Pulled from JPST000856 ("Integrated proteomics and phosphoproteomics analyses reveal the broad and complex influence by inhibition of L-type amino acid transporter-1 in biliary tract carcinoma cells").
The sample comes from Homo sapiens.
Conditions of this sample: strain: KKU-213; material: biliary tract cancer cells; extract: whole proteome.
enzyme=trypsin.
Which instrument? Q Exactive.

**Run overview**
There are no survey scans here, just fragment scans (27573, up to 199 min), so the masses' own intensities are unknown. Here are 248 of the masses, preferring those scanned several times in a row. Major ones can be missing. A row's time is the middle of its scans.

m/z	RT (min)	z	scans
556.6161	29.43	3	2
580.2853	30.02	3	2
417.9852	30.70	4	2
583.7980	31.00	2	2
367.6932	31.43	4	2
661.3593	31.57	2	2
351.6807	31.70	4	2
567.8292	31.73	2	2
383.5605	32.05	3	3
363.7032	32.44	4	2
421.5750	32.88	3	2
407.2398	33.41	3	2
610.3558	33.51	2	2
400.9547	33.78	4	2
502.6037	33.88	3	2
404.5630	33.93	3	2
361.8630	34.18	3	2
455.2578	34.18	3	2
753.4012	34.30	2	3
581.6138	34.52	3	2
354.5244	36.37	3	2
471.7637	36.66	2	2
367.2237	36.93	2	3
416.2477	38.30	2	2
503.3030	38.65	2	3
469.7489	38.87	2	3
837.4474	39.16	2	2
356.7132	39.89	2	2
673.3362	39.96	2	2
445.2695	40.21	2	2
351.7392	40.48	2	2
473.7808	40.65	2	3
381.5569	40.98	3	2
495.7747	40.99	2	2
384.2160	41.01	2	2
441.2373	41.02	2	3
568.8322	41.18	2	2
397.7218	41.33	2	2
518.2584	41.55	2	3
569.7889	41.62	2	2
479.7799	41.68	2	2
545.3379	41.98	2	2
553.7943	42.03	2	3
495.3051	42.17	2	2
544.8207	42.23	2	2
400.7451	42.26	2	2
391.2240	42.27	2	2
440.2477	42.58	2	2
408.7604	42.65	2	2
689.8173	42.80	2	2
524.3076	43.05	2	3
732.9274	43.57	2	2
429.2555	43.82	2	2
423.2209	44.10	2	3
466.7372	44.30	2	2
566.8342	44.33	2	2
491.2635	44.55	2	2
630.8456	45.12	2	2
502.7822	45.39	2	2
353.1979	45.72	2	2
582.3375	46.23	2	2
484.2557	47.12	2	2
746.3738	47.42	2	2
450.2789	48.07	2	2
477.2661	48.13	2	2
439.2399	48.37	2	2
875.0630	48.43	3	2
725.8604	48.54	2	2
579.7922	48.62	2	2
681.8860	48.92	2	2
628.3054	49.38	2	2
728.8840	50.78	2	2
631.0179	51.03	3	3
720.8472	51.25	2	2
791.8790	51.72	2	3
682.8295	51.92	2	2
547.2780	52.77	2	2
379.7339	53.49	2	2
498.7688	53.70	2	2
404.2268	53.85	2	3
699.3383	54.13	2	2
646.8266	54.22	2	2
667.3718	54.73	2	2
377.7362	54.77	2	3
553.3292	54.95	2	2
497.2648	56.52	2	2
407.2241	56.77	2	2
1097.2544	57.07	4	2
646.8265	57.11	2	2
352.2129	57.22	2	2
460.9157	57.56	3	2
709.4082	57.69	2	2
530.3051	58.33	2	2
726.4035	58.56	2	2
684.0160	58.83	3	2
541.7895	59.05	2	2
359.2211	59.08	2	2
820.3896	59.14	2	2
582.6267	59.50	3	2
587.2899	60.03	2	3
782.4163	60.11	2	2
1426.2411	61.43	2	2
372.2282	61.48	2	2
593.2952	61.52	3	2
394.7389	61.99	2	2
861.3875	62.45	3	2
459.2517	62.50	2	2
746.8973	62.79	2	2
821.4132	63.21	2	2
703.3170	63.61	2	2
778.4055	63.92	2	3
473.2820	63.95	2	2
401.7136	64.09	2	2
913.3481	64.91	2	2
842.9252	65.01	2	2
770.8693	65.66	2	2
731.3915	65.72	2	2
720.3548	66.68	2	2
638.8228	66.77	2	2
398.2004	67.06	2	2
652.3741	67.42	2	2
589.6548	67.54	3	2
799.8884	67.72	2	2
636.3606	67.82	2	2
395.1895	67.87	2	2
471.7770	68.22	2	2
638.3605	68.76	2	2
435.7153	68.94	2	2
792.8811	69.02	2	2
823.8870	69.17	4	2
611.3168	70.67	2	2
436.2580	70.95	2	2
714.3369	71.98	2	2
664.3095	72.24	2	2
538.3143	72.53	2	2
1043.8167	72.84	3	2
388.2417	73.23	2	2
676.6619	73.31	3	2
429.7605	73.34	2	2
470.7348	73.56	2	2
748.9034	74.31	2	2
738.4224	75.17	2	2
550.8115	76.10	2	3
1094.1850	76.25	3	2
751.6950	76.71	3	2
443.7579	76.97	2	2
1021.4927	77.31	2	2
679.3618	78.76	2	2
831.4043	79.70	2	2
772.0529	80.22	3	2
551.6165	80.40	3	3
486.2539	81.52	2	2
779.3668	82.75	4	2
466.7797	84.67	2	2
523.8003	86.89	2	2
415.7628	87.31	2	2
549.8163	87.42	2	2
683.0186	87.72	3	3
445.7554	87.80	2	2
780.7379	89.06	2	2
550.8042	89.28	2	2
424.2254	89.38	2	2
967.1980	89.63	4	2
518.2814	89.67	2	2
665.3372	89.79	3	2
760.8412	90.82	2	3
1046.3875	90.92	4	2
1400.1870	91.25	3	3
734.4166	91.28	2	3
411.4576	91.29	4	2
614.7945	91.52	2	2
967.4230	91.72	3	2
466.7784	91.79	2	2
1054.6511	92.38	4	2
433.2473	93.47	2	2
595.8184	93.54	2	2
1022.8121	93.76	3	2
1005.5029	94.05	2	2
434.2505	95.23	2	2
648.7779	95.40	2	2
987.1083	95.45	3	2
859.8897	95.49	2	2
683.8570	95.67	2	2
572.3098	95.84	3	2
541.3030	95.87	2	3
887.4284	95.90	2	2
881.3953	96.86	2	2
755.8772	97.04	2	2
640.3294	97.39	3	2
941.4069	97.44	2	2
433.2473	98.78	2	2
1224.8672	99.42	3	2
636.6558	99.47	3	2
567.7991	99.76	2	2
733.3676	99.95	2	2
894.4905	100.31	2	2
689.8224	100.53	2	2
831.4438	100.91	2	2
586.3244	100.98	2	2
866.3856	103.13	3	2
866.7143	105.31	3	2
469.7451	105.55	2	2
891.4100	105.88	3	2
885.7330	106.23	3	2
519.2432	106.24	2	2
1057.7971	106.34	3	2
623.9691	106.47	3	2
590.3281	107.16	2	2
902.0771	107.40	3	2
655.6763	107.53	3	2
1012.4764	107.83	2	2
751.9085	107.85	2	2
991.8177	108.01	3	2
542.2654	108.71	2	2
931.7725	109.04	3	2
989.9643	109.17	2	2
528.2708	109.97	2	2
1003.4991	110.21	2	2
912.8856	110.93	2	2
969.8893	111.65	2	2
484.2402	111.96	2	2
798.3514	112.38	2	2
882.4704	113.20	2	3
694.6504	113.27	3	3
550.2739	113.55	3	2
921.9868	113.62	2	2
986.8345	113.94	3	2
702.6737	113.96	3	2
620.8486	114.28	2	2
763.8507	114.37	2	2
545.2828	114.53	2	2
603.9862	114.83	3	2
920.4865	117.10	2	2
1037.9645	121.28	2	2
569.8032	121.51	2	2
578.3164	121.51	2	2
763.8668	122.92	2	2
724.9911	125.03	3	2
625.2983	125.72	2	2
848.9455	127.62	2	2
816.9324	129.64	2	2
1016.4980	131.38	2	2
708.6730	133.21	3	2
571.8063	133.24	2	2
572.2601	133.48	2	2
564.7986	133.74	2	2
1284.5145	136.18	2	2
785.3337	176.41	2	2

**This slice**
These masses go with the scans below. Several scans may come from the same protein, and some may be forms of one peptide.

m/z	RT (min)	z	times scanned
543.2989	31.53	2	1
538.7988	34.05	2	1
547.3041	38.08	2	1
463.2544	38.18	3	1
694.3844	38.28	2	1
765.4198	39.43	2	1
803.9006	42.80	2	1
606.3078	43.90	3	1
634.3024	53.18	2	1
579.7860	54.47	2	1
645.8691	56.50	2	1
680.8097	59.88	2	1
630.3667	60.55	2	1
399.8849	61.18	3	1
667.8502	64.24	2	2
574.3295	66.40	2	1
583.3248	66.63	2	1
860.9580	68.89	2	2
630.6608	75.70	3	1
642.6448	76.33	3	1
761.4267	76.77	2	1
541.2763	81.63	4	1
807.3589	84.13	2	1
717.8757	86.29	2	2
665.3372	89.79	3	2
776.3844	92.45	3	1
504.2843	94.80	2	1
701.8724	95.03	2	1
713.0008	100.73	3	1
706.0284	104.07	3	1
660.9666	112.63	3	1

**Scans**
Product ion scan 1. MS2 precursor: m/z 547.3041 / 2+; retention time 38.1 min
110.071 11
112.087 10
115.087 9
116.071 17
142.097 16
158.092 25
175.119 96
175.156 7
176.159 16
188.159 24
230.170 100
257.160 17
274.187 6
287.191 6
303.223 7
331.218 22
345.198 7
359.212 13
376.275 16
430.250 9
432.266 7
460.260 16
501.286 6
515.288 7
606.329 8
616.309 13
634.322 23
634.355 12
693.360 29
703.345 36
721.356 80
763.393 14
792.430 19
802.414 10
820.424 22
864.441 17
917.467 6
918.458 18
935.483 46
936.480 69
Interpreted peaks: 112.087 is imm(R-NH3), 158.092 is y1-NH3, 175.119 is y1, 230.170 is cleaved tag, 257.160 is y2-NH3, 274.187 is y2, 303.223 is a1, 331.218 is b1, 432.266 is a2, 460.260 is b2, 606.329 is a4, 616.309 is b4-H2O, 634.322 is b4, 634.355 is y6, 693.360 is a5, 703.345 is b5-H2O, 721.356 is b5, 763.393 is y7, 792.430 is a6, 802.414 is b6-H2O, 820.424 is b6
ID: [TMT6plex]-TESSSVVR, very high
Protein: PH-interacting protein (PHIP, Q8WWQ0)

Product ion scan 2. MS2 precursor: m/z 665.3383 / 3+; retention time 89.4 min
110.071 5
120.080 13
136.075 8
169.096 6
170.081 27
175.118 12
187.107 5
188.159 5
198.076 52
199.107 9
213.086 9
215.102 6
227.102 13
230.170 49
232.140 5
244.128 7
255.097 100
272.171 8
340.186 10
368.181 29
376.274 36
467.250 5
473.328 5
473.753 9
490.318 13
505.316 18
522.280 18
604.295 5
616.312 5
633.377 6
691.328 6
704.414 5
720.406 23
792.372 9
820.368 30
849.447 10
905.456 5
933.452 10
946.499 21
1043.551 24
Interpreted peaks: 230.170 is cleaved tag, 376.274 is y1, 490.318 is y2, 522.280 is y7-H2O^2+, 604.295 is b4, 691.328 is b5, 704.414 is y4, 792.372 is a6, 820.368 is b6, 905.456 is a7, 933.452 is b7, 1043.551 is y7-H2O
ID: [TMT6plex]-GMEGSEIVEEDVNK[TMT6plex], high
Protein: Clusterin-associated protein 1 (CLUAP1, Q96AJ1)

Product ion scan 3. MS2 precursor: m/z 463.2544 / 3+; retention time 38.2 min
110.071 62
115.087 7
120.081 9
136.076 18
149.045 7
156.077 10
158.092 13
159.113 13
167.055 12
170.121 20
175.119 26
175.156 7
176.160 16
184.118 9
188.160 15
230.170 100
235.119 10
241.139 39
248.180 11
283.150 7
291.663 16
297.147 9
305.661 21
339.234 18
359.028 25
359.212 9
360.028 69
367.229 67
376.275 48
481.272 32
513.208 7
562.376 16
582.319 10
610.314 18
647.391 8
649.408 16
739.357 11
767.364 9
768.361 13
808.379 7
Interpreted peaks: 110.071 is imm(H), 184.118 is b1^2+, 230.170 is cleaved tag, 241.139 is b2^2+, 297.147 is b3-NH3^2+, 305.661 is b3^2+, 339.234 is a1, 367.229 is b1, 376.275 is y1, 481.272 is b2, 562.376 is y3, 582.319 is a3, 610.314 is b3, 649.408 is y4, 739.357 is b4, 808.379 is b5-H2O
ID: [TMT6plex]-HNEESVSK[TMT6plex], high
Protein: Early endosome antigen 1 (EEA1, Q15075)

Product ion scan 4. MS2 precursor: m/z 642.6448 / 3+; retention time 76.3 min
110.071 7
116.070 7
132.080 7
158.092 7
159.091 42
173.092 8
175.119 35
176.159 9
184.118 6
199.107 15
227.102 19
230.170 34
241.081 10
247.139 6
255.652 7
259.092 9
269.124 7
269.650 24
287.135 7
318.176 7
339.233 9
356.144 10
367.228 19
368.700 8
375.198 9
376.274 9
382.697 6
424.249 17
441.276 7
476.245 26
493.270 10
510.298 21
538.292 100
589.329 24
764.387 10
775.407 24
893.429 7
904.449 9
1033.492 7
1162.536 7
Interpreted peaks: 110.071 is imm(H), 158.092 is y1-NH3, 159.091 is imm(W), 173.092 is int. TA, 175.119 is y1, 184.118 is b1^2+, 199.107 is int. PE-CO, 227.102 is int. PE, 230.170 is cleaved tag, 241.081 is int. EE-H2O, 259.092 is int. EE, 269.124 is int. GNP, 269.650 is b3^2+, 287.135 is y2-NH3, 318.176 is b4^2+, 339.233 is a1, 356.144 is int. PEE, 367.228 is b1, 375.198 is y3, 382.697 is b5^2+, 424.249 is b2, 476.245 is y4, 510.298 is a3, 538.292 is b3, 589.329 is y5, 764.387 is b5, 775.407 is y6, 893.429 is b6, 904.449 is y7, 1033.492 is y8, 1162.536 is y9
ID: [TMT6plex]-HGNPEEEEWLTAER, very high
Protein: Ubiquitin carboxyl-terminal hydrolase 9X (USP9X, Q93008)

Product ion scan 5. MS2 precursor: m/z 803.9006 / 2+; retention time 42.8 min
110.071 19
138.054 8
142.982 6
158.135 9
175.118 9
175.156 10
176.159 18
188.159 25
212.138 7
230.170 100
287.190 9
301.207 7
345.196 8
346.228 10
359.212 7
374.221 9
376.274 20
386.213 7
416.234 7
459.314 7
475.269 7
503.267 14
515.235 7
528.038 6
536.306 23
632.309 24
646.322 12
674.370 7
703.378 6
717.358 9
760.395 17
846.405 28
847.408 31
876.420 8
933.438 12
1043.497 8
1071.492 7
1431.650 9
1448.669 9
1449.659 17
Interpreted peaks: 110.071 is imm(H), 230.170 is cleaved tag, 287.190 is b1, 346.228 is a2, 374.221 is b2, 376.274 is y1, 475.269 is a3, 503.267 is b3, 536.306 is y2, 632.309 is b4, 760.395 is y4, 846.405 is b6, 847.408 is b6 isotope, 933.438 is b7
ID: [TMT6plex]-GSEEVDSHC[Carbamidomethyl]K[TMT6plex] at M+1, very high
Protein: Ribosomal biogenesis protein LAS1L (LAS1L, Q9Y4W2)

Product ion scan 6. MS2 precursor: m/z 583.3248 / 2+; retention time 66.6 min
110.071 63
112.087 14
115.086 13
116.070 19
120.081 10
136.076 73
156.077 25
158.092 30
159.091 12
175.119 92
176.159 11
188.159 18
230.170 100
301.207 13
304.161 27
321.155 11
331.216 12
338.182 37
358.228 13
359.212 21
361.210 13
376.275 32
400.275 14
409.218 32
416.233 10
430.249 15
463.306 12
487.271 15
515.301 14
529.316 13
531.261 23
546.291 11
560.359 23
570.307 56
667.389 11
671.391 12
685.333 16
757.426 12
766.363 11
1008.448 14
Interpreted peaks: 112.087 is imm(R-NH3), 136.076 is imm(Y), 158.092 is y1-NH3, 175.119 is y1, 230.170 is cleaved tag, 301.207 is b1, 321.155 is y2-NH3, 338.182 is y2, 400.275 is b2
ID: [TMT6plex]-AVVVDDYR, very high
Protein: WD repeat-containing protein 55 (WDR55, Q9H6Y2)

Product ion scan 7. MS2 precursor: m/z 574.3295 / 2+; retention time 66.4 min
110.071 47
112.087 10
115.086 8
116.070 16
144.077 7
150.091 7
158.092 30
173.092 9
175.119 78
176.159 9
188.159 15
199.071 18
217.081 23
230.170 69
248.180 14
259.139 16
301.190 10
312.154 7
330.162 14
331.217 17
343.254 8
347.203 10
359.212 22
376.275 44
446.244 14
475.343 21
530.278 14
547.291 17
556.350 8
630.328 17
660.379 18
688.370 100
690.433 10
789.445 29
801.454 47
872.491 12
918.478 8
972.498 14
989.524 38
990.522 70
Interpreted peaks: 112.087 is imm(R-NH3), 158.092 is y1-NH3, 173.092 is int. AT, 175.119 is y1, 199.071 is int. SE-H2O, 217.081 is int. SE, 230.170 is cleaved tag, 259.139 is y2-NH3, 312.154 is int. SEL-H2O, 330.162 is int. SEL, 331.217 is a1, 347.203 is y3, 359.212 is b1, 446.244 is b2, 547.291 is a3, 556.350 is y5-NH3, 660.379 is a4, 688.370 is b4, 789.445 is y7, 801.454 is b5, 872.491 is b6
ID: [TMT6plex]-ESELLATR, very high
Protein: Early endosome antigen 1 (EEA1, Q15075) (or a close relative)

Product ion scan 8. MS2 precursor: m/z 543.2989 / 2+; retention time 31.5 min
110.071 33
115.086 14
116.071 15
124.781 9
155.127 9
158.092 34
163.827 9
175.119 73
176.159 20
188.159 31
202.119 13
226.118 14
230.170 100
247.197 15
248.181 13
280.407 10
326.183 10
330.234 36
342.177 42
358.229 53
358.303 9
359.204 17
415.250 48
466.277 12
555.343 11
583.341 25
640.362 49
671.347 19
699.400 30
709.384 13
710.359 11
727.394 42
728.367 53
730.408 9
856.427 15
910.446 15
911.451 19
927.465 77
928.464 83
Interpreted peaks: 158.092 is y1-NH3, 175.119 is y1, 226.118 is int. GPA, 230.170 is cleaved tag, 330.234 is a1, 342.177 is y3-NH3, 358.229 is b1, 359.204 is y3, 415.250 is b2, 555.343 is a4, 583.341 is b4, 640.362 is b5, 671.347 is y7, 699.400 is a6, 709.384 is b6-H2O, 727.394 is b6, 728.367 is y8
ID: [TMT6plex]-QGPAGSPSR, very high
Protein: Telomere length regulation protein TEL2 homolog (TELO2, Q9Y4R8)

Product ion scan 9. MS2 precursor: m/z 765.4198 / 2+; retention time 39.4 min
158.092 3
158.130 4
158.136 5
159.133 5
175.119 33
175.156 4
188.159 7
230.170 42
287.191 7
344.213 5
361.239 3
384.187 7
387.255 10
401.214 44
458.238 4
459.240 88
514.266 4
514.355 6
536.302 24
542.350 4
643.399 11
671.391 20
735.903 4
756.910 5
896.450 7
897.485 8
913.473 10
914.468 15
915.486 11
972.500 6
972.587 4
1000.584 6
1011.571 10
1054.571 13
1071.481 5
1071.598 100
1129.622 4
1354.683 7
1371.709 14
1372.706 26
Interpreted peaks: 158.092 is y1-NH3, 175.119 is y1, 230.170 is cleaved tag, 287.191 is b1, 344.213 is b2, 384.187 is y3-NH3, 401.214 is y3, 459.240 is b3, 536.302 is y7^2+, 542.350 is int. PSK[TMT6plex], 671.391 is int. PSK[TMT6plex]E, 756.910 is parent-NH3^2+, 897.485 is int. PSK[TMT6plex]EPE, 972.587 is a6, 1000.584 is b6, 1054.571 is y7-NH3, 1071.598 is y7, 1129.622 is b7
ID: [TMT6plex]-GGDPSK[TMT6plex]EPER, very high
Protein: NADH dehydrogenase [ubiquinone] 1 beta subcomplex subunit 8, mitochondrial (NDUFB8, O95169)

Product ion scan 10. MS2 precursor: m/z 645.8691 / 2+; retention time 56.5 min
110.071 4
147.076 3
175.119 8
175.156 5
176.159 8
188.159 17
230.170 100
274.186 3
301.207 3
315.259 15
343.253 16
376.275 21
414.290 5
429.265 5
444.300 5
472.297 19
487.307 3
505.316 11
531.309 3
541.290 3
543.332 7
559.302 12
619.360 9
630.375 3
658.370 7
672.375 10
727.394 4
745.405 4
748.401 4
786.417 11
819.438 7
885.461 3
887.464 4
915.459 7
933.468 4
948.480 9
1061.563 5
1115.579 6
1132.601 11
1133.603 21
Interpreted peaks: 230.170 is cleaved tag, 315.259 is a1, 343.253 is b1, 376.275 is y1, 444.300 is a2, 472.297 is b2, 487.307 is y2-H2O, 505.316 is y2, 543.332 is b3, 619.360 is y3, 672.375 is b4, 748.401 is y4, 786.417 is b5, 819.438 is y5, 887.464 is a6, 915.459 is b6, 948.480 is y6
ID: [TMT6plex]-LEAENEK[TMT6plex], low / [TMT6plex]-IEAENEK[TMT6plex], very low
Mass alone cannot separate the I and L versions.
Protein: Protein furry homolog-like (FRYL, O94915) (or a close relative)

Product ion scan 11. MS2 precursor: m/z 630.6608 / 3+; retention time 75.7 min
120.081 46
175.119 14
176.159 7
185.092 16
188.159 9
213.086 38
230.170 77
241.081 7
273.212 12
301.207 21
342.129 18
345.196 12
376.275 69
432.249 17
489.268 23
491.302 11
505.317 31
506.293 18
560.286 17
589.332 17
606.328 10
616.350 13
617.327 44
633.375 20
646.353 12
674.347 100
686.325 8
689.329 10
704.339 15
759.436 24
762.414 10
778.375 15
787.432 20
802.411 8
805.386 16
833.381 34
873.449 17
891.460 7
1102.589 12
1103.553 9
Interpreted peaks: 185.092 is int. PD-CO, 213.086 is int. PD, 230.170 is cleaved tag, 273.212 is a1, 301.207 is b1, 342.129 is int. PDE, 376.275 is y1, 432.249 is b2, 489.268 is b3, 505.317 is y2, 589.332 is a4, 616.350 is y3-NH3, 617.327 is b4, 633.375 is y3, 646.353 is a5, 674.347 is b5, 759.436 is a6, 762.414 is y4, 787.432 is b6, 873.449 is y5-H2O, 891.460 is y5
ID: [TMT6plex]-AMGQGLPDEEQEK[TMT6plex], very high
Protein: Ribosomal biogenesis protein LAS1L (LAS1L, Q9Y4W2)

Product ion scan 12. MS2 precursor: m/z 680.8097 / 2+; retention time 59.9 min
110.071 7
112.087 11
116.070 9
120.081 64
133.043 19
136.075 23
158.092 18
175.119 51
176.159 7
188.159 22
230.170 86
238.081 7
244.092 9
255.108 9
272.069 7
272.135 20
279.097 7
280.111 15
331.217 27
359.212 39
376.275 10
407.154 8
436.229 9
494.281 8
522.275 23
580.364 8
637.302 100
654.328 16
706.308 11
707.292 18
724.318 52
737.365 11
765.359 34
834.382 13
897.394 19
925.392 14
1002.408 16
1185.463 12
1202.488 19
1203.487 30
Interpreted peaks: 112.087 is imm(R-NH3), 120.081 is imm(F), 133.043 is imm(C(cam)), 136.075 is imm(Y), 158.092 is y1-NH3, 175.119 is y1, 230.170 is cleaved tag, 244.092 is int. DQ, 272.135 is y2-NH3, 279.097 is int. YD, 331.217 is a1, 359.212 is b1, 407.154 is int. YDQ, 436.229 is y3, 494.281 is a2, 522.275 is b2, 637.302 is b3, 707.292 is y5-NH3, 724.318 is y5, 737.365 is a4, 765.359 is b4, 897.394 is a5, 925.392 is b5, 1002.408 is y7
ID: [TMT6plex]-EYDQC[Carbamidomethyl]FNR, very high
Protein: TP53-regulated inhibitor of apoptosis 1 (TRIAP1, O43715)

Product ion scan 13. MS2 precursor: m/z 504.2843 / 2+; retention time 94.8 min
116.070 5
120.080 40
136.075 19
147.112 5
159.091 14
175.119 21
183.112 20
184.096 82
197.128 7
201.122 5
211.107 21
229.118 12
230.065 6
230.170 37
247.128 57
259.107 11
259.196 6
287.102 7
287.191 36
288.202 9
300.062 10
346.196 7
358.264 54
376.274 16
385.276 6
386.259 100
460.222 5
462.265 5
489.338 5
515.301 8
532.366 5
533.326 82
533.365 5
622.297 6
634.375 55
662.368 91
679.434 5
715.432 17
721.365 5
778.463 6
Interpreted peaks: none
ID: unassigned

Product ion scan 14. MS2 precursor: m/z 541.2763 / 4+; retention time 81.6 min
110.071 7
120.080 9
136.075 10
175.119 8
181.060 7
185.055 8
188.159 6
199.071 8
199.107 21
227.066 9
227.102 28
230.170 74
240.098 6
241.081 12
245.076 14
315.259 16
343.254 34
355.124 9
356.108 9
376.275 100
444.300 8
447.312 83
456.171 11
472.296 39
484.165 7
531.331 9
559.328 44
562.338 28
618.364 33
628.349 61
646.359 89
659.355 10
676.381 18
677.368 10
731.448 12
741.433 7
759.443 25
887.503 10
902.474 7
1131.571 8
Interpreted peaks: 199.107 is int. EP-CO, 227.066 is int. ED-H2O, 227.102 is int. EP, 230.170 is cleaved tag, 245.076 is int. ED, 315.259 is a1, 343.254 is b1, 376.275 is y1, 444.300 is a2, 447.312 is y2, 456.171 is int. PEND, 472.296 is b2, 531.331 is a3, 559.328 is b3, 562.338 is y3, 618.364 is a4, 628.349 is b4-H2O, 646.359 is b4, 659.355 is y4-NH3, 676.381 is y4, 731.448 is a5, 741.433 is b5-H2O, 759.443 is b5, 887.503 is b6, 902.474 is y6, 1131.571 is b8
ID: [TMT6plex]-IESSLQEDEPENDAK[TMT6plex], very high
Protein: Complex I assembly factor TIMMDC1, mitochondrial (TIMMDC1, Q9NPL8)

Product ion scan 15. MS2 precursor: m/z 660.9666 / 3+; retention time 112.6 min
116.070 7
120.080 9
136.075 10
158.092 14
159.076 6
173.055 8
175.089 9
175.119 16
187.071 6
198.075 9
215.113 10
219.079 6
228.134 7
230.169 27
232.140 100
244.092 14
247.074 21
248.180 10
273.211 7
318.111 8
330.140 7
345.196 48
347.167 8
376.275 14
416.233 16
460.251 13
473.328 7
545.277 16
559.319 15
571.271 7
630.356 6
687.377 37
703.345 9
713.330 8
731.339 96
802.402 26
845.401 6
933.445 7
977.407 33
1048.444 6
Interpreted peaks: 158.092 is y1-NH3, 159.076 is int. DA-CO, 173.055 is int. DG, 175.119 is y1, 187.071 is int. DA, 215.113 is y2-NH3, 219.079 is int. MD-CO, 228.134 is int. GAV, 230.169 is cleaved tag, 232.140 is y2, 244.092 is int. DGA, 247.074 is int. MD, 318.111 is int. DAM, 330.140 is y3-NH3, 345.196 is b1, 347.167 is y3, 416.233 is b2, 460.251 is y4, 545.277 is b3, 559.319 is y5, 630.356 is y6, 687.377 is y7, 703.345 is a5, 713.330 is b5-H2O, 731.339 is b5, 802.402 is y8, 933.445 is y9, 977.407 is b7, 1048.444 is b8
ID: [TMT6plex]-DAEDAMDAMDGAVLDGR, very high
Protein: Serine/arginine-rich splicing factor 2 (SRSF2, Q01130)

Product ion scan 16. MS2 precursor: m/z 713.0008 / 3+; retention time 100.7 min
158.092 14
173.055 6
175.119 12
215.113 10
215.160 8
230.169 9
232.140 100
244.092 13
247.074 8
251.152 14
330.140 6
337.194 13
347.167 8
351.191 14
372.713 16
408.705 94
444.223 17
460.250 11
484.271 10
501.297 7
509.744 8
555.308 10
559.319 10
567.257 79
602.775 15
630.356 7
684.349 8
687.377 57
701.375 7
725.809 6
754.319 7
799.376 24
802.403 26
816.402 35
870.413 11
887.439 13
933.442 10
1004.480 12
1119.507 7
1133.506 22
Relative to scan 15, this peptide measures about 156.10 Da heavier. The peaks in common include scan 15's y2, y3, y4, y5, y6, y7, y8 and y9. Moved by the same mass: that scan's b1 to 501.297 (b2 here), b3 to 701.375 (b4 here), b5 to 887.439 (b6 here), b7 to 1133.506 (b8 here).
Interpreted peaks: 158.092 is y1-NH3, 173.055 is int. DG, 175.119 is y1, 215.113 is y2-NH3, 230.169 is cleaved tag, 232.140 is y2, 244.092 is int. DGA, 247.074 is int. MD, 251.152 is b2^2+, 330.140 is y3-NH3, 347.167 is y3, 351.191 is b4^2+, 408.705 is b5^2+, 444.223 is b6^2+, 460.250 is y4, 484.271 is b2-NH3, 501.297 is b2, 509.744 is b7^2+, 555.308 is b3-NH3, 559.319 is y5, 567.257 is b8^2+, 602.775 is b9^2+, 630.356 is y6, 684.349 is b4-NH3, 687.377 is y7, 701.375 is b4, 725.809 is b11^2+, 754.319 is b12^2+, 799.376 is b5-NH3, 802.403 is y8, 816.402 is b5, 870.413 is b6-NH3, 887.439 is b6, 933.442 is y9, 1004.480 is y10, 1119.507 is y11, 1133.506 is b8
ID: [TMT6plex]-RDAEDAMDAMDGAVLDGR, very high
Protein: Serine/arginine-rich splicing factor 2 (SRSF2, Q01130)

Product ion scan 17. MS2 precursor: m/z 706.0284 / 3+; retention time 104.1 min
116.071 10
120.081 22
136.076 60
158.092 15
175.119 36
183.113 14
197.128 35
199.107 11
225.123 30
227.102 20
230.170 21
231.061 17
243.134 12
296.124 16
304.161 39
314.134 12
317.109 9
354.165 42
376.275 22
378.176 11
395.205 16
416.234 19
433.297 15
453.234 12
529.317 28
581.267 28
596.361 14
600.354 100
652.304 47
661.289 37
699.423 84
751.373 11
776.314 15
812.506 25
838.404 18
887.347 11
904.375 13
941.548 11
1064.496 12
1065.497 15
Interpreted peaks: 158.092 is y1-NH3, 175.119 is y1, 225.123 is int. EI-H2O, 230.170 is cleaved tag, 243.134 is int. EI, 304.161 is y2, 416.234 is b2, 529.317 is b3, 600.354 is b4, 661.289 is y5, 699.423 is b5, 776.314 is y6, 812.506 is b6, 887.347 is y7-NH3, 904.375 is y7, 941.548 is b7
ID: [TMT6plex]-GEIAVLEATVQN[Deamidated]NQDER, very high
Protein: Early endosome antigen 1 (EEA1, Q15075)

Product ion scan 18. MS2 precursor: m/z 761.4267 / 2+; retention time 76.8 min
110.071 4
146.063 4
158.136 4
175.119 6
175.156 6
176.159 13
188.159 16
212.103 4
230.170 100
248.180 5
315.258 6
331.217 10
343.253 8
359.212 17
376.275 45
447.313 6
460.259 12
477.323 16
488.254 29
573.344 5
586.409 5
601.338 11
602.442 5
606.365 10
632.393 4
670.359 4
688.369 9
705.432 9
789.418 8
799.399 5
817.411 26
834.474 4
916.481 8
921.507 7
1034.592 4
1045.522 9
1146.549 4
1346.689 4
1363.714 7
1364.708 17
Interpreted peaks: 230.170 is cleaved tag, 331.217 is a1, 359.212 is b1, 376.275 is y1, 460.259 is a2, 477.323 is y2, 488.254 is b2, 573.344 is a3, 601.338 is b3, 606.365 is y3, 670.359 is b4-H2O, 688.369 is b4, 705.432 is y4, 789.418 is a5, 799.399 is b5-H2O, 817.411 is b5, 834.474 is y5, 916.481 is b6, 921.507 is y6, 1034.592 is y7, 1045.522 is b7
ID: [TMT6plex]-EELSEVETK[TMT6plex], very high
Protein: Early endosome antigen 1 (EEA1, Q15075)

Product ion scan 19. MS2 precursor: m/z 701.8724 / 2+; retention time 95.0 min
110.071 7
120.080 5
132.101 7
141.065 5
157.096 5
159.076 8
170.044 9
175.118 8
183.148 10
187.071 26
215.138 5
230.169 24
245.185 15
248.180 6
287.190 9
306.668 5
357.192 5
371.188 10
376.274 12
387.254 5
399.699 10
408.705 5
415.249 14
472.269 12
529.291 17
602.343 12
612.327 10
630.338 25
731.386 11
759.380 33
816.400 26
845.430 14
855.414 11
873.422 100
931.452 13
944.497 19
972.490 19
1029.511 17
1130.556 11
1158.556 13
Interpreted peaks: 132.101 is y1, 141.065 is int. GT-H2O, 157.096 is int. GV, 159.076 is int. GT, 187.071 is int. EG, 230.169 is cleaved tag, 245.185 is y2, 287.190 is b1, 387.254 is a2, 415.249 is b2, 472.269 is b3, 529.291 is b4, 602.343 is a5, 612.327 is b5-H2O, 630.338 is b5, 731.386 is a6, 759.380 is b6, 816.400 is b7, 845.430 is a8, 855.414 is b8-H2O, 873.422 is b8, 944.497 is a9, 972.490 is b9, 1029.511 is b10, 1130.556 is a11, 1158.556 is b11
ID: [TMT6plex]-GQGGTEGGVGELI, very high
Protein: Telomerase Cajal body protein 1 (WRAP53, Q9BUR4)

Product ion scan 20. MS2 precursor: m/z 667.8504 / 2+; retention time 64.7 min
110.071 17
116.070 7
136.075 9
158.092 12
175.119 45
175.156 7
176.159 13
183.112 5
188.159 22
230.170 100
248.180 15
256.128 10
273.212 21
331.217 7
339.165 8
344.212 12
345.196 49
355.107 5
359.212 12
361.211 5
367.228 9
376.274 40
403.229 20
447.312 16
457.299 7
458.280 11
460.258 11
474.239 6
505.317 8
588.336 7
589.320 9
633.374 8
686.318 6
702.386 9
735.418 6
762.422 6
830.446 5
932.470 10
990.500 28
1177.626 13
Interpreted peaks: 158.092 is y1-NH3, 175.119 is y1, 230.170 is cleaved tag, 345.196 is b1, 403.229 is y3, 458.280 is b2, 474.239 is int. IMTQ, 589.320 is b3, 932.470 is b6, 990.500 is y8
ID: [TMT6plex]-N[Deamidated]IMTQNVER, high
Protein: Vesicle-associated membrane protein 8 (VAMP8, Q9BV40)

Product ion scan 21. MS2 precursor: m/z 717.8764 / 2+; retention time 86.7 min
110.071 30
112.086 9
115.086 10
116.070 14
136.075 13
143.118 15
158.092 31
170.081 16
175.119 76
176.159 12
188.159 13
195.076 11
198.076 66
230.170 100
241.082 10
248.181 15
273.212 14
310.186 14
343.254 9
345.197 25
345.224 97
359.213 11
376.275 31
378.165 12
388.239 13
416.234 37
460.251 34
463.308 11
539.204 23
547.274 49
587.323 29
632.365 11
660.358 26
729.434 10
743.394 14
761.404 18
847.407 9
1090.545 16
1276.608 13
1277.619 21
Interpreted peaks: 112.086 is imm(R-NH3), 158.092 is y1-NH3, 175.119 is y1, 230.170 is cleaved tag, 345.197 is b1, 345.224 is y3, 388.239 is a2, 416.234 is b2, 460.251 is y4, 547.274 is b3, 632.365 is a4, 660.358 is b4, 743.394 is b5-H2O, 761.404 is b5
ID: [TMT6plex]-DAMITVDDGIR, very high
Protein: Epidermal growth factor receptor kinase substrate 8 (EPS8, Q12929)

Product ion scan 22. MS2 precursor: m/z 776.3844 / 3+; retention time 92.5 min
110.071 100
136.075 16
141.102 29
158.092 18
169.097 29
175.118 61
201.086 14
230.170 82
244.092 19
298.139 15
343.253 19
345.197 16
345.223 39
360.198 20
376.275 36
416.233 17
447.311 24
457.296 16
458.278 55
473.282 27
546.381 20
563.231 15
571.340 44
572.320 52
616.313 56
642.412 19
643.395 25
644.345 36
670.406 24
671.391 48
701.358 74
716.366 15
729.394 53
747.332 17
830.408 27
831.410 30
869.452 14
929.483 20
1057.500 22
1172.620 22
Interpreted peaks: 110.071 is imm(H), 158.092 is y1-NH3, 175.118 is y1, 230.170 is cleaved tag, 298.139 is int. AEP, 345.197 is b1, 345.223 is y3, 416.233 is b2, 644.345 is b4, 701.358 is b5, 831.410 is y7, 869.452 is b7, 1057.500 is y9
ID: [TMT6plex]-DALDGPAAEAEPEHSFDGLR at M+1, high
Protein: Plectin (PLEC, Q15149)

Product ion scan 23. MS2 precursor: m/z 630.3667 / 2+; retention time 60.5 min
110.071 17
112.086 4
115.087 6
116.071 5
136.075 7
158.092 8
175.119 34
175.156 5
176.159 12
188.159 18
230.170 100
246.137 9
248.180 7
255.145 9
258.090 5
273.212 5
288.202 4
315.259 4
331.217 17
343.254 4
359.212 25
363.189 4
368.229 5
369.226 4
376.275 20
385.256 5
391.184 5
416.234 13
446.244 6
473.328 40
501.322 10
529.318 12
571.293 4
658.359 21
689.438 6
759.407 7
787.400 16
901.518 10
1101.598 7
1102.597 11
Interpreted peaks: 230.170 is cleaved tag, 331.217 is a1, 359.212 is b1, 376.275 is y1, 416.234 is b2, 473.328 is y2, 501.322 is a3, 529.318 is b3, 658.359 is b4, 759.407 is a5, 787.400 is b5, 901.518 is y6
ID: [TMT6plex]-EGLEEPK[TMT6plex], very high
Protein: Zinc finger protein AEBP2 (AEBP2, Q6ZN18)

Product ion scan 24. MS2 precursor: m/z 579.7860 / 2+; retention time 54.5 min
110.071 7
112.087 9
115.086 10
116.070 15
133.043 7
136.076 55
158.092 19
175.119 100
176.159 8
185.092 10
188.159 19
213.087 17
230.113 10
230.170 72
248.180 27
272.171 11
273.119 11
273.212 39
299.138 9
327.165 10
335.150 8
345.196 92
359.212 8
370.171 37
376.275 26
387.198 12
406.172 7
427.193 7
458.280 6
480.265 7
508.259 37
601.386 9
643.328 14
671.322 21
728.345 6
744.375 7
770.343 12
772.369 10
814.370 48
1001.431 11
Interpreted peaks: 112.087 is imm(R-NH3), 136.076 is imm(Y), 158.092 is y1-NH3, 175.119 is y1, 185.092 is int. PD-CO, 213.087 is int. PD, 230.170 is cleaved tag, 273.119 is y2-NH3, 345.196 is b1, 370.171 is y3-NH3, 387.198 is y3, 480.265 is a2, 508.259 is b2, 643.328 is a3, 671.322 is b3, 744.375 is a4, 772.369 is b4, 814.370 is y6
ID: [TMT6plex]-N[Deamidated]YYTPDR, very high
Protein: Mitochondrial-processing peptidase subunit alpha (PMPCA, Q10713)

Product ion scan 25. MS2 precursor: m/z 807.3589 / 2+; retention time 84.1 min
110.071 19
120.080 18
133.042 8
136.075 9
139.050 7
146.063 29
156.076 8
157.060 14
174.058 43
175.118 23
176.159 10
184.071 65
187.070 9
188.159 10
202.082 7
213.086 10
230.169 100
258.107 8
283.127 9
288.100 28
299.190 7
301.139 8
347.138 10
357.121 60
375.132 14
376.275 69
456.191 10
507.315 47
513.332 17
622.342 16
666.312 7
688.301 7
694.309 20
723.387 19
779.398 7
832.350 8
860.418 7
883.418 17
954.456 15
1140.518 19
Interpreted peaks: 133.042 is imm(C(cam)), 146.063 is a1, 174.058 is b1, 184.071 is int. NS-H2O, 187.070 is int. GE, 202.082 is int. NS, 230.169 is cleaved tag, 258.107 is int. GEA, 288.100 is b2, 347.138 is a3, 357.121 is b3-H2O, 375.132 is b3, 376.275 is y1, 456.191 is b4-H2O, 507.315 is y2, 622.342 is y3, 723.387 is y4, 883.418 is y5, 954.456 is y6, 1140.518 is y8
ID: [Acetyl]-MNSVGEAC[Carbamidomethyl]TDMK[TMT6plex], very high
Protein: TP53-regulated inhibitor of apoptosis 1 (TRIAP1, O43715)

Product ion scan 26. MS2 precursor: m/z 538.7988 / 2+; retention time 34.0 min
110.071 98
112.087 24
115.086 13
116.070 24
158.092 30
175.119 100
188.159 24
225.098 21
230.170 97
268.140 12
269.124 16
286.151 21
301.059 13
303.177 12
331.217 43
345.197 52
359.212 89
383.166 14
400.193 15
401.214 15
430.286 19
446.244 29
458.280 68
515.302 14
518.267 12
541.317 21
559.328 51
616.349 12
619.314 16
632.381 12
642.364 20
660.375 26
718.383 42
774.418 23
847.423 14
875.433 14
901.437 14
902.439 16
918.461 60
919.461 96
Interpreted peaks: 112.087 is imm(R-NH3), 158.092 is y1-NH3, 175.119 is y1, 230.170 is cleaved tag, 286.151 is y2-NH3, 303.177 is y2, 331.217 is a1, 359.212 is b1, 400.193 is y3-NH3, 430.286 is a2, 458.280 is b2, 518.267 is y4, 541.317 is b3-H2O, 559.328 is b3, 619.314 is y5, 632.381 is a4, 642.364 is b4-H2O, 660.375 is b4, 718.383 is y6, 774.418 is b5
ID: [TMT6plex]-EVTTNQR, very high
Protein: Telomerase Cajal body protein 1 (WRAP53, Q9BUR4)

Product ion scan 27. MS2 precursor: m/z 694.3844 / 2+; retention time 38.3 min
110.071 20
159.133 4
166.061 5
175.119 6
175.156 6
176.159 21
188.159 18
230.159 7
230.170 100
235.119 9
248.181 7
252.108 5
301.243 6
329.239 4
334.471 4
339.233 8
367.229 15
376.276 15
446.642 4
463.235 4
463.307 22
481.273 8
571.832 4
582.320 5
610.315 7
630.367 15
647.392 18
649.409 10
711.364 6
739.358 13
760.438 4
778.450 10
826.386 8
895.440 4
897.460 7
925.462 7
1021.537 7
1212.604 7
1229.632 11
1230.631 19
The same neutral mass as scan 3, in a different charge state and at about the same time. Shared peaks include that scan's b1, b2, b3, b4, y1 and y4.
Interpreted peaks: 110.071 is imm(H), 230.170 is cleaved tag, 339.233 is a1, 367.229 is b1, 376.276 is y1, 463.235 is b6^2+, 463.307 is y2, 481.273 is b2, 582.320 is a3, 610.315 is b3, 649.409 is y4, 711.364 is a4, 739.358 is b4, 760.438 is y5-H2O, 778.450 is y5, 826.386 is b5, 897.460 is a6, 925.462 is b6, 1021.537 is y7
ID: [TMT6plex]-HNEESVSK[TMT6plex], very high
Protein: Early endosome antigen 1 (EEA1, Q15075)

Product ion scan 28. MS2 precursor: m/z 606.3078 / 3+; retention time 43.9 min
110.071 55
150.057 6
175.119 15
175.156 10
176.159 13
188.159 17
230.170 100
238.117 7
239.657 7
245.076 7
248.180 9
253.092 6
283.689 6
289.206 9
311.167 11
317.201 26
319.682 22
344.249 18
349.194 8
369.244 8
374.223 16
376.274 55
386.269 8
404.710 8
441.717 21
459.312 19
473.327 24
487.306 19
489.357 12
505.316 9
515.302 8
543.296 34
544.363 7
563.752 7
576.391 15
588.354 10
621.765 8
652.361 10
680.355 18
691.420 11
Interpreted peaks: 110.071 is imm(H), 230.170 is cleaved tag, 311.167 is b3-NH3^2+, 319.682 is b3^2+, 376.274 is y1, 386.269 is b1, 441.717 is b5^2+, 489.357 is y2, 505.316 is b2-H2O, 563.752 is b7^2+, 576.391 is y3, 691.420 is y4
ID: [TMT6plex]-RHDEDEDDSLK[TMT6plex], very high
Protein: Protein furry homolog-like (FRYL, O94915)

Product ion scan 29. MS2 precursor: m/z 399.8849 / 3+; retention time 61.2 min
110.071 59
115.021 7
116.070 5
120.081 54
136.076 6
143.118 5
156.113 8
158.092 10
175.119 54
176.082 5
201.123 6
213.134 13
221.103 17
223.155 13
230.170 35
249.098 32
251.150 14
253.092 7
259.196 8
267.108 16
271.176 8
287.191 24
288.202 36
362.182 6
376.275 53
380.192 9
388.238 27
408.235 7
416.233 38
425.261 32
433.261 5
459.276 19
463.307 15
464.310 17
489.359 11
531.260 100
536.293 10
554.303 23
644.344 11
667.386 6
Interpreted peaks: 110.071 is imm(H), 158.092 is y1-NH3, 175.119 is y1, 213.134 is y3^2+, 223.155 is int. HL-CO, 230.170 is cleaved tag, 249.098 is int. EH-H2O, 251.150 is int. HL, 259.196 is a1, 267.108 is int. EH, 271.176 is y2-NH3, 287.191 is b1, 288.202 is y2, 362.182 is int. LEH-H2O, 380.192 is int. LEH, 388.238 is a2, 408.235 is y3-NH3, 416.233 is b2, 425.261 is y3, 531.260 is b3, 536.293 is y4-H2O, 554.303 is y4, 644.344 is b4, 667.386 is y5
ID: [TMT6plex]-GEN[Deamidated]LEHLR, very high
Protein: Vesicle-associated membrane protein 8 (VAMP8, Q9BV40)

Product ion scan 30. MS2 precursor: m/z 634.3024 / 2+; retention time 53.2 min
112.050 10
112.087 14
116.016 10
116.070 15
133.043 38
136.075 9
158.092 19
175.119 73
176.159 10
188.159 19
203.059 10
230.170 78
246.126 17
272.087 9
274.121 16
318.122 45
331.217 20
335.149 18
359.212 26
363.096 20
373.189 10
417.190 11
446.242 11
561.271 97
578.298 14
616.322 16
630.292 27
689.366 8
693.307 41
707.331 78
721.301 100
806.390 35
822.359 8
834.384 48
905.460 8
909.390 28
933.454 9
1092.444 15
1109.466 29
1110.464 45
Interpreted peaks: 112.087 is imm(R-NH3), 133.043 is imm(C(cam)), 158.092 is y1-NH3, 175.119 is y1, 230.170 is cleaved tag, 246.126 is int. C[Carbamidomethyl]L-CO, 274.121 is int. C[Carbamidomethyl]L, 318.122 is y2-NH3, 331.217 is a1, 335.149 is y2, 359.212 is b1, 363.096 is int. SDC[Carbamidomethyl], 373.189 is int. C[Carbamidomethyl]LV, 417.190 is y3-NH3, 446.242 is b2, 561.271 is b3, 693.307 is a4, 707.331 is y5, 721.301 is b4, 806.390 is a5, 822.359 is y6, 834.384 is b5, 905.460 is a6, 909.390 is y7, 933.454 is b6
ID: [TMT6plex]-ESDC[Carbamidomethyl]LVC[Carbamidomethyl]R, very high
Protein: Epidermal growth factor receptor (EGFR, P00533)

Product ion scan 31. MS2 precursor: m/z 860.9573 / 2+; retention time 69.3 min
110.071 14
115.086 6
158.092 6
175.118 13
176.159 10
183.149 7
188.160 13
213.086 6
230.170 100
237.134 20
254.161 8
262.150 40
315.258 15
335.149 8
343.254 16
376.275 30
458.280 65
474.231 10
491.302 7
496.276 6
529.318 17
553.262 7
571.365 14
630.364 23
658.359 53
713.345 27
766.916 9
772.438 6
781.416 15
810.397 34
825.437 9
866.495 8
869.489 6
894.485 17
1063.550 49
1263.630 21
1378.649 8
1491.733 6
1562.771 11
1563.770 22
Interpreted peaks: 230.170 is cleaved tag, 254.161 is int. PR, 315.258 is a1, 343.254 is b1, 458.280 is b2, 496.276 is b7-NH3^2+, 529.318 is b3, 553.262 is int. PPTQE, 630.364 is a4, 658.359 is b4, 713.345 is y7, 810.397 is y8, 894.485 is b6-NH3, 1063.550 is y10, 1263.630 is y12, 1378.649 is y13
ID: [TMT6plex]-LDAEPRPPPTQEAA, high
Protein: Phenylalanine--tRNA ligase alpha subunit (FARSA, Q9Y285)

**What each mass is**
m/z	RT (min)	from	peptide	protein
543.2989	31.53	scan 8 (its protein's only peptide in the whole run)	[TMT6plex]-QGPAGSPSR	TELO2 (rests on one peptide)
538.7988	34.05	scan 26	[TMT6plex]-EVTTNQR	WRAP53
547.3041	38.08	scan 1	[TMT6plex]-TESSSVVR	PHIP
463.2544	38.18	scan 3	[TMT6plex]-HNEESVSK[TMT6plex]	EEA1
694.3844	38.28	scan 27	[TMT6plex]-HNEESVSK[TMT6plex]	EEA1
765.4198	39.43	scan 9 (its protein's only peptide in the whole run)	[TMT6plex]-GGDPSK[TMT6plex]EPER	NDUFB8 (rests on one peptide)
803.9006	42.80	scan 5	[TMT6plex]-GSEEVDSHC[Carbamidomethyl]K[TMT6plex] at M+1	LAS1L
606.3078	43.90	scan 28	[TMT6plex]-RHDEDEDDSLK[TMT6plex]	FRYL
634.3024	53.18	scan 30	[TMT6plex]-ESDC[Carbamidomethyl]LVC[Carbamidomethyl]R	EGFR
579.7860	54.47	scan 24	[TMT6plex]-N[Deamidated]YYTPDR	PMPCA
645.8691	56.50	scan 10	[TMT6plex]-LEAENEK[TMT6plex] (I or L uncertain)	FRYL (or a close relative)
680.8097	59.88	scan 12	[TMT6plex]-EYDQC[Carbamidomethyl]FNR	TRIAP1
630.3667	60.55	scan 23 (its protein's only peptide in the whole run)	[TMT6plex]-EGLEEPK[TMT6plex]	AEBP2 (rests on one peptide)
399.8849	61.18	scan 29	[TMT6plex]-GEN[Deamidated]LEHLR	VAMP8
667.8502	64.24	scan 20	[TMT6plex]-N[Deamidated]IMTQNVER	VAMP8
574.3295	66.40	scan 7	[TMT6plex]-ESELLATR	EEA1 (or a close relative)
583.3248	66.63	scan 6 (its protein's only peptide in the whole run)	[TMT6plex]-AVVVDDYR	WDR55 (rests on one peptide)
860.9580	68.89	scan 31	[TMT6plex]-LDAEPRPPPTQEAA	FARSA
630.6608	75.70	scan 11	[TMT6plex]-AMGQGLPDEEQEK[TMT6plex]	LAS1L
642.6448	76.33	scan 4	[TMT6plex]-HGNPEEEEWLTAER	USP9X
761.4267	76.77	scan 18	[TMT6plex]-EELSEVETK[TMT6plex]	EEA1
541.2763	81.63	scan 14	[TMT6plex]-IESSLQEDEPENDAK[TMT6plex]	TIMMDC1
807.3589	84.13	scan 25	[Acetyl]-MNSVGEAC[Carbamidomethyl]TDMK[TMT6plex]	TRIAP1
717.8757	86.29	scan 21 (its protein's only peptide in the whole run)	[TMT6plex]-DAMITVDDGIR	EPS8 (rests on one peptide)
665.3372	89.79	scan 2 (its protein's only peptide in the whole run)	[TMT6plex]-GMEGSEIVEEDVNK[TMT6plex]	CLUAP1 (rests on one peptide)
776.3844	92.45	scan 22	[TMT6plex]-DALDGPAAEAEPEHSFDGLR at M+1	PLEC
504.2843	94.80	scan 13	unknown	-
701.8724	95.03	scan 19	[TMT6plex]-GQGGTEGGVGELI	WRAP53
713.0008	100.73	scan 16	[TMT6plex]-RDAEDAMDAMDGAVLDGR	SRSF2
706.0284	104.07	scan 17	[TMT6plex]-GEIAVLEATVQN[Deamidated]NQDER	EEA1
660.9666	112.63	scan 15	[TMT6plex]-DAEDAMDAMDGAVLDGR	SRSF2

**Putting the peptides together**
- Scans 3, 7, 17, 18 and 27: 4 peptides of Early endosome antigen 1 (EEA1, Q15075). These scans cover residues 325-332, 379-387, 1039-1046 and 1276-1292 of its 1411 residues. 1 of the peptides could also come from a close relative.
- Scans 5 and 11: 2 peptides of Ribosomal biogenesis protein LAS1L (LAS1L, Q9Y4W2). These scans cover residues 248-257 and 487-499 of its 734 residues.
- Scans 10 and 28: 2 peptides of Protein furry homolog-like (FRYL, O94915). These scans cover residues 1026-1032 and 1329-1339 of its 3013 residues. 1 of the peptides could also come from a close relative.
- Scans 12 and 25: 2 peptides of TP53-regulated inhibitor of apoptosis 1 (TRIAP1, O43715). These scans cover residues 1-12 and 14-21 of its 76 residues.
- Scans 15 and 16: 2 peptides of Serine/arginine-rich splicing factor 2 (SRSF2, Q01130). These scans cover residues 66-83 of its 221 residues.
- Scans 19 and 26: 2 peptides of Telomerase Cajal body protein 1 (WRAP53, Q9BUR4). These scans cover residues 410-416 and 536-548 of its 548 residues.
- Scans 20 and 29: 2 peptides of Vesicle-associated membrane protein 8 (VAMP8, Q9BV40). These scans cover residues 25-33 and 38-45 of its 100 residues.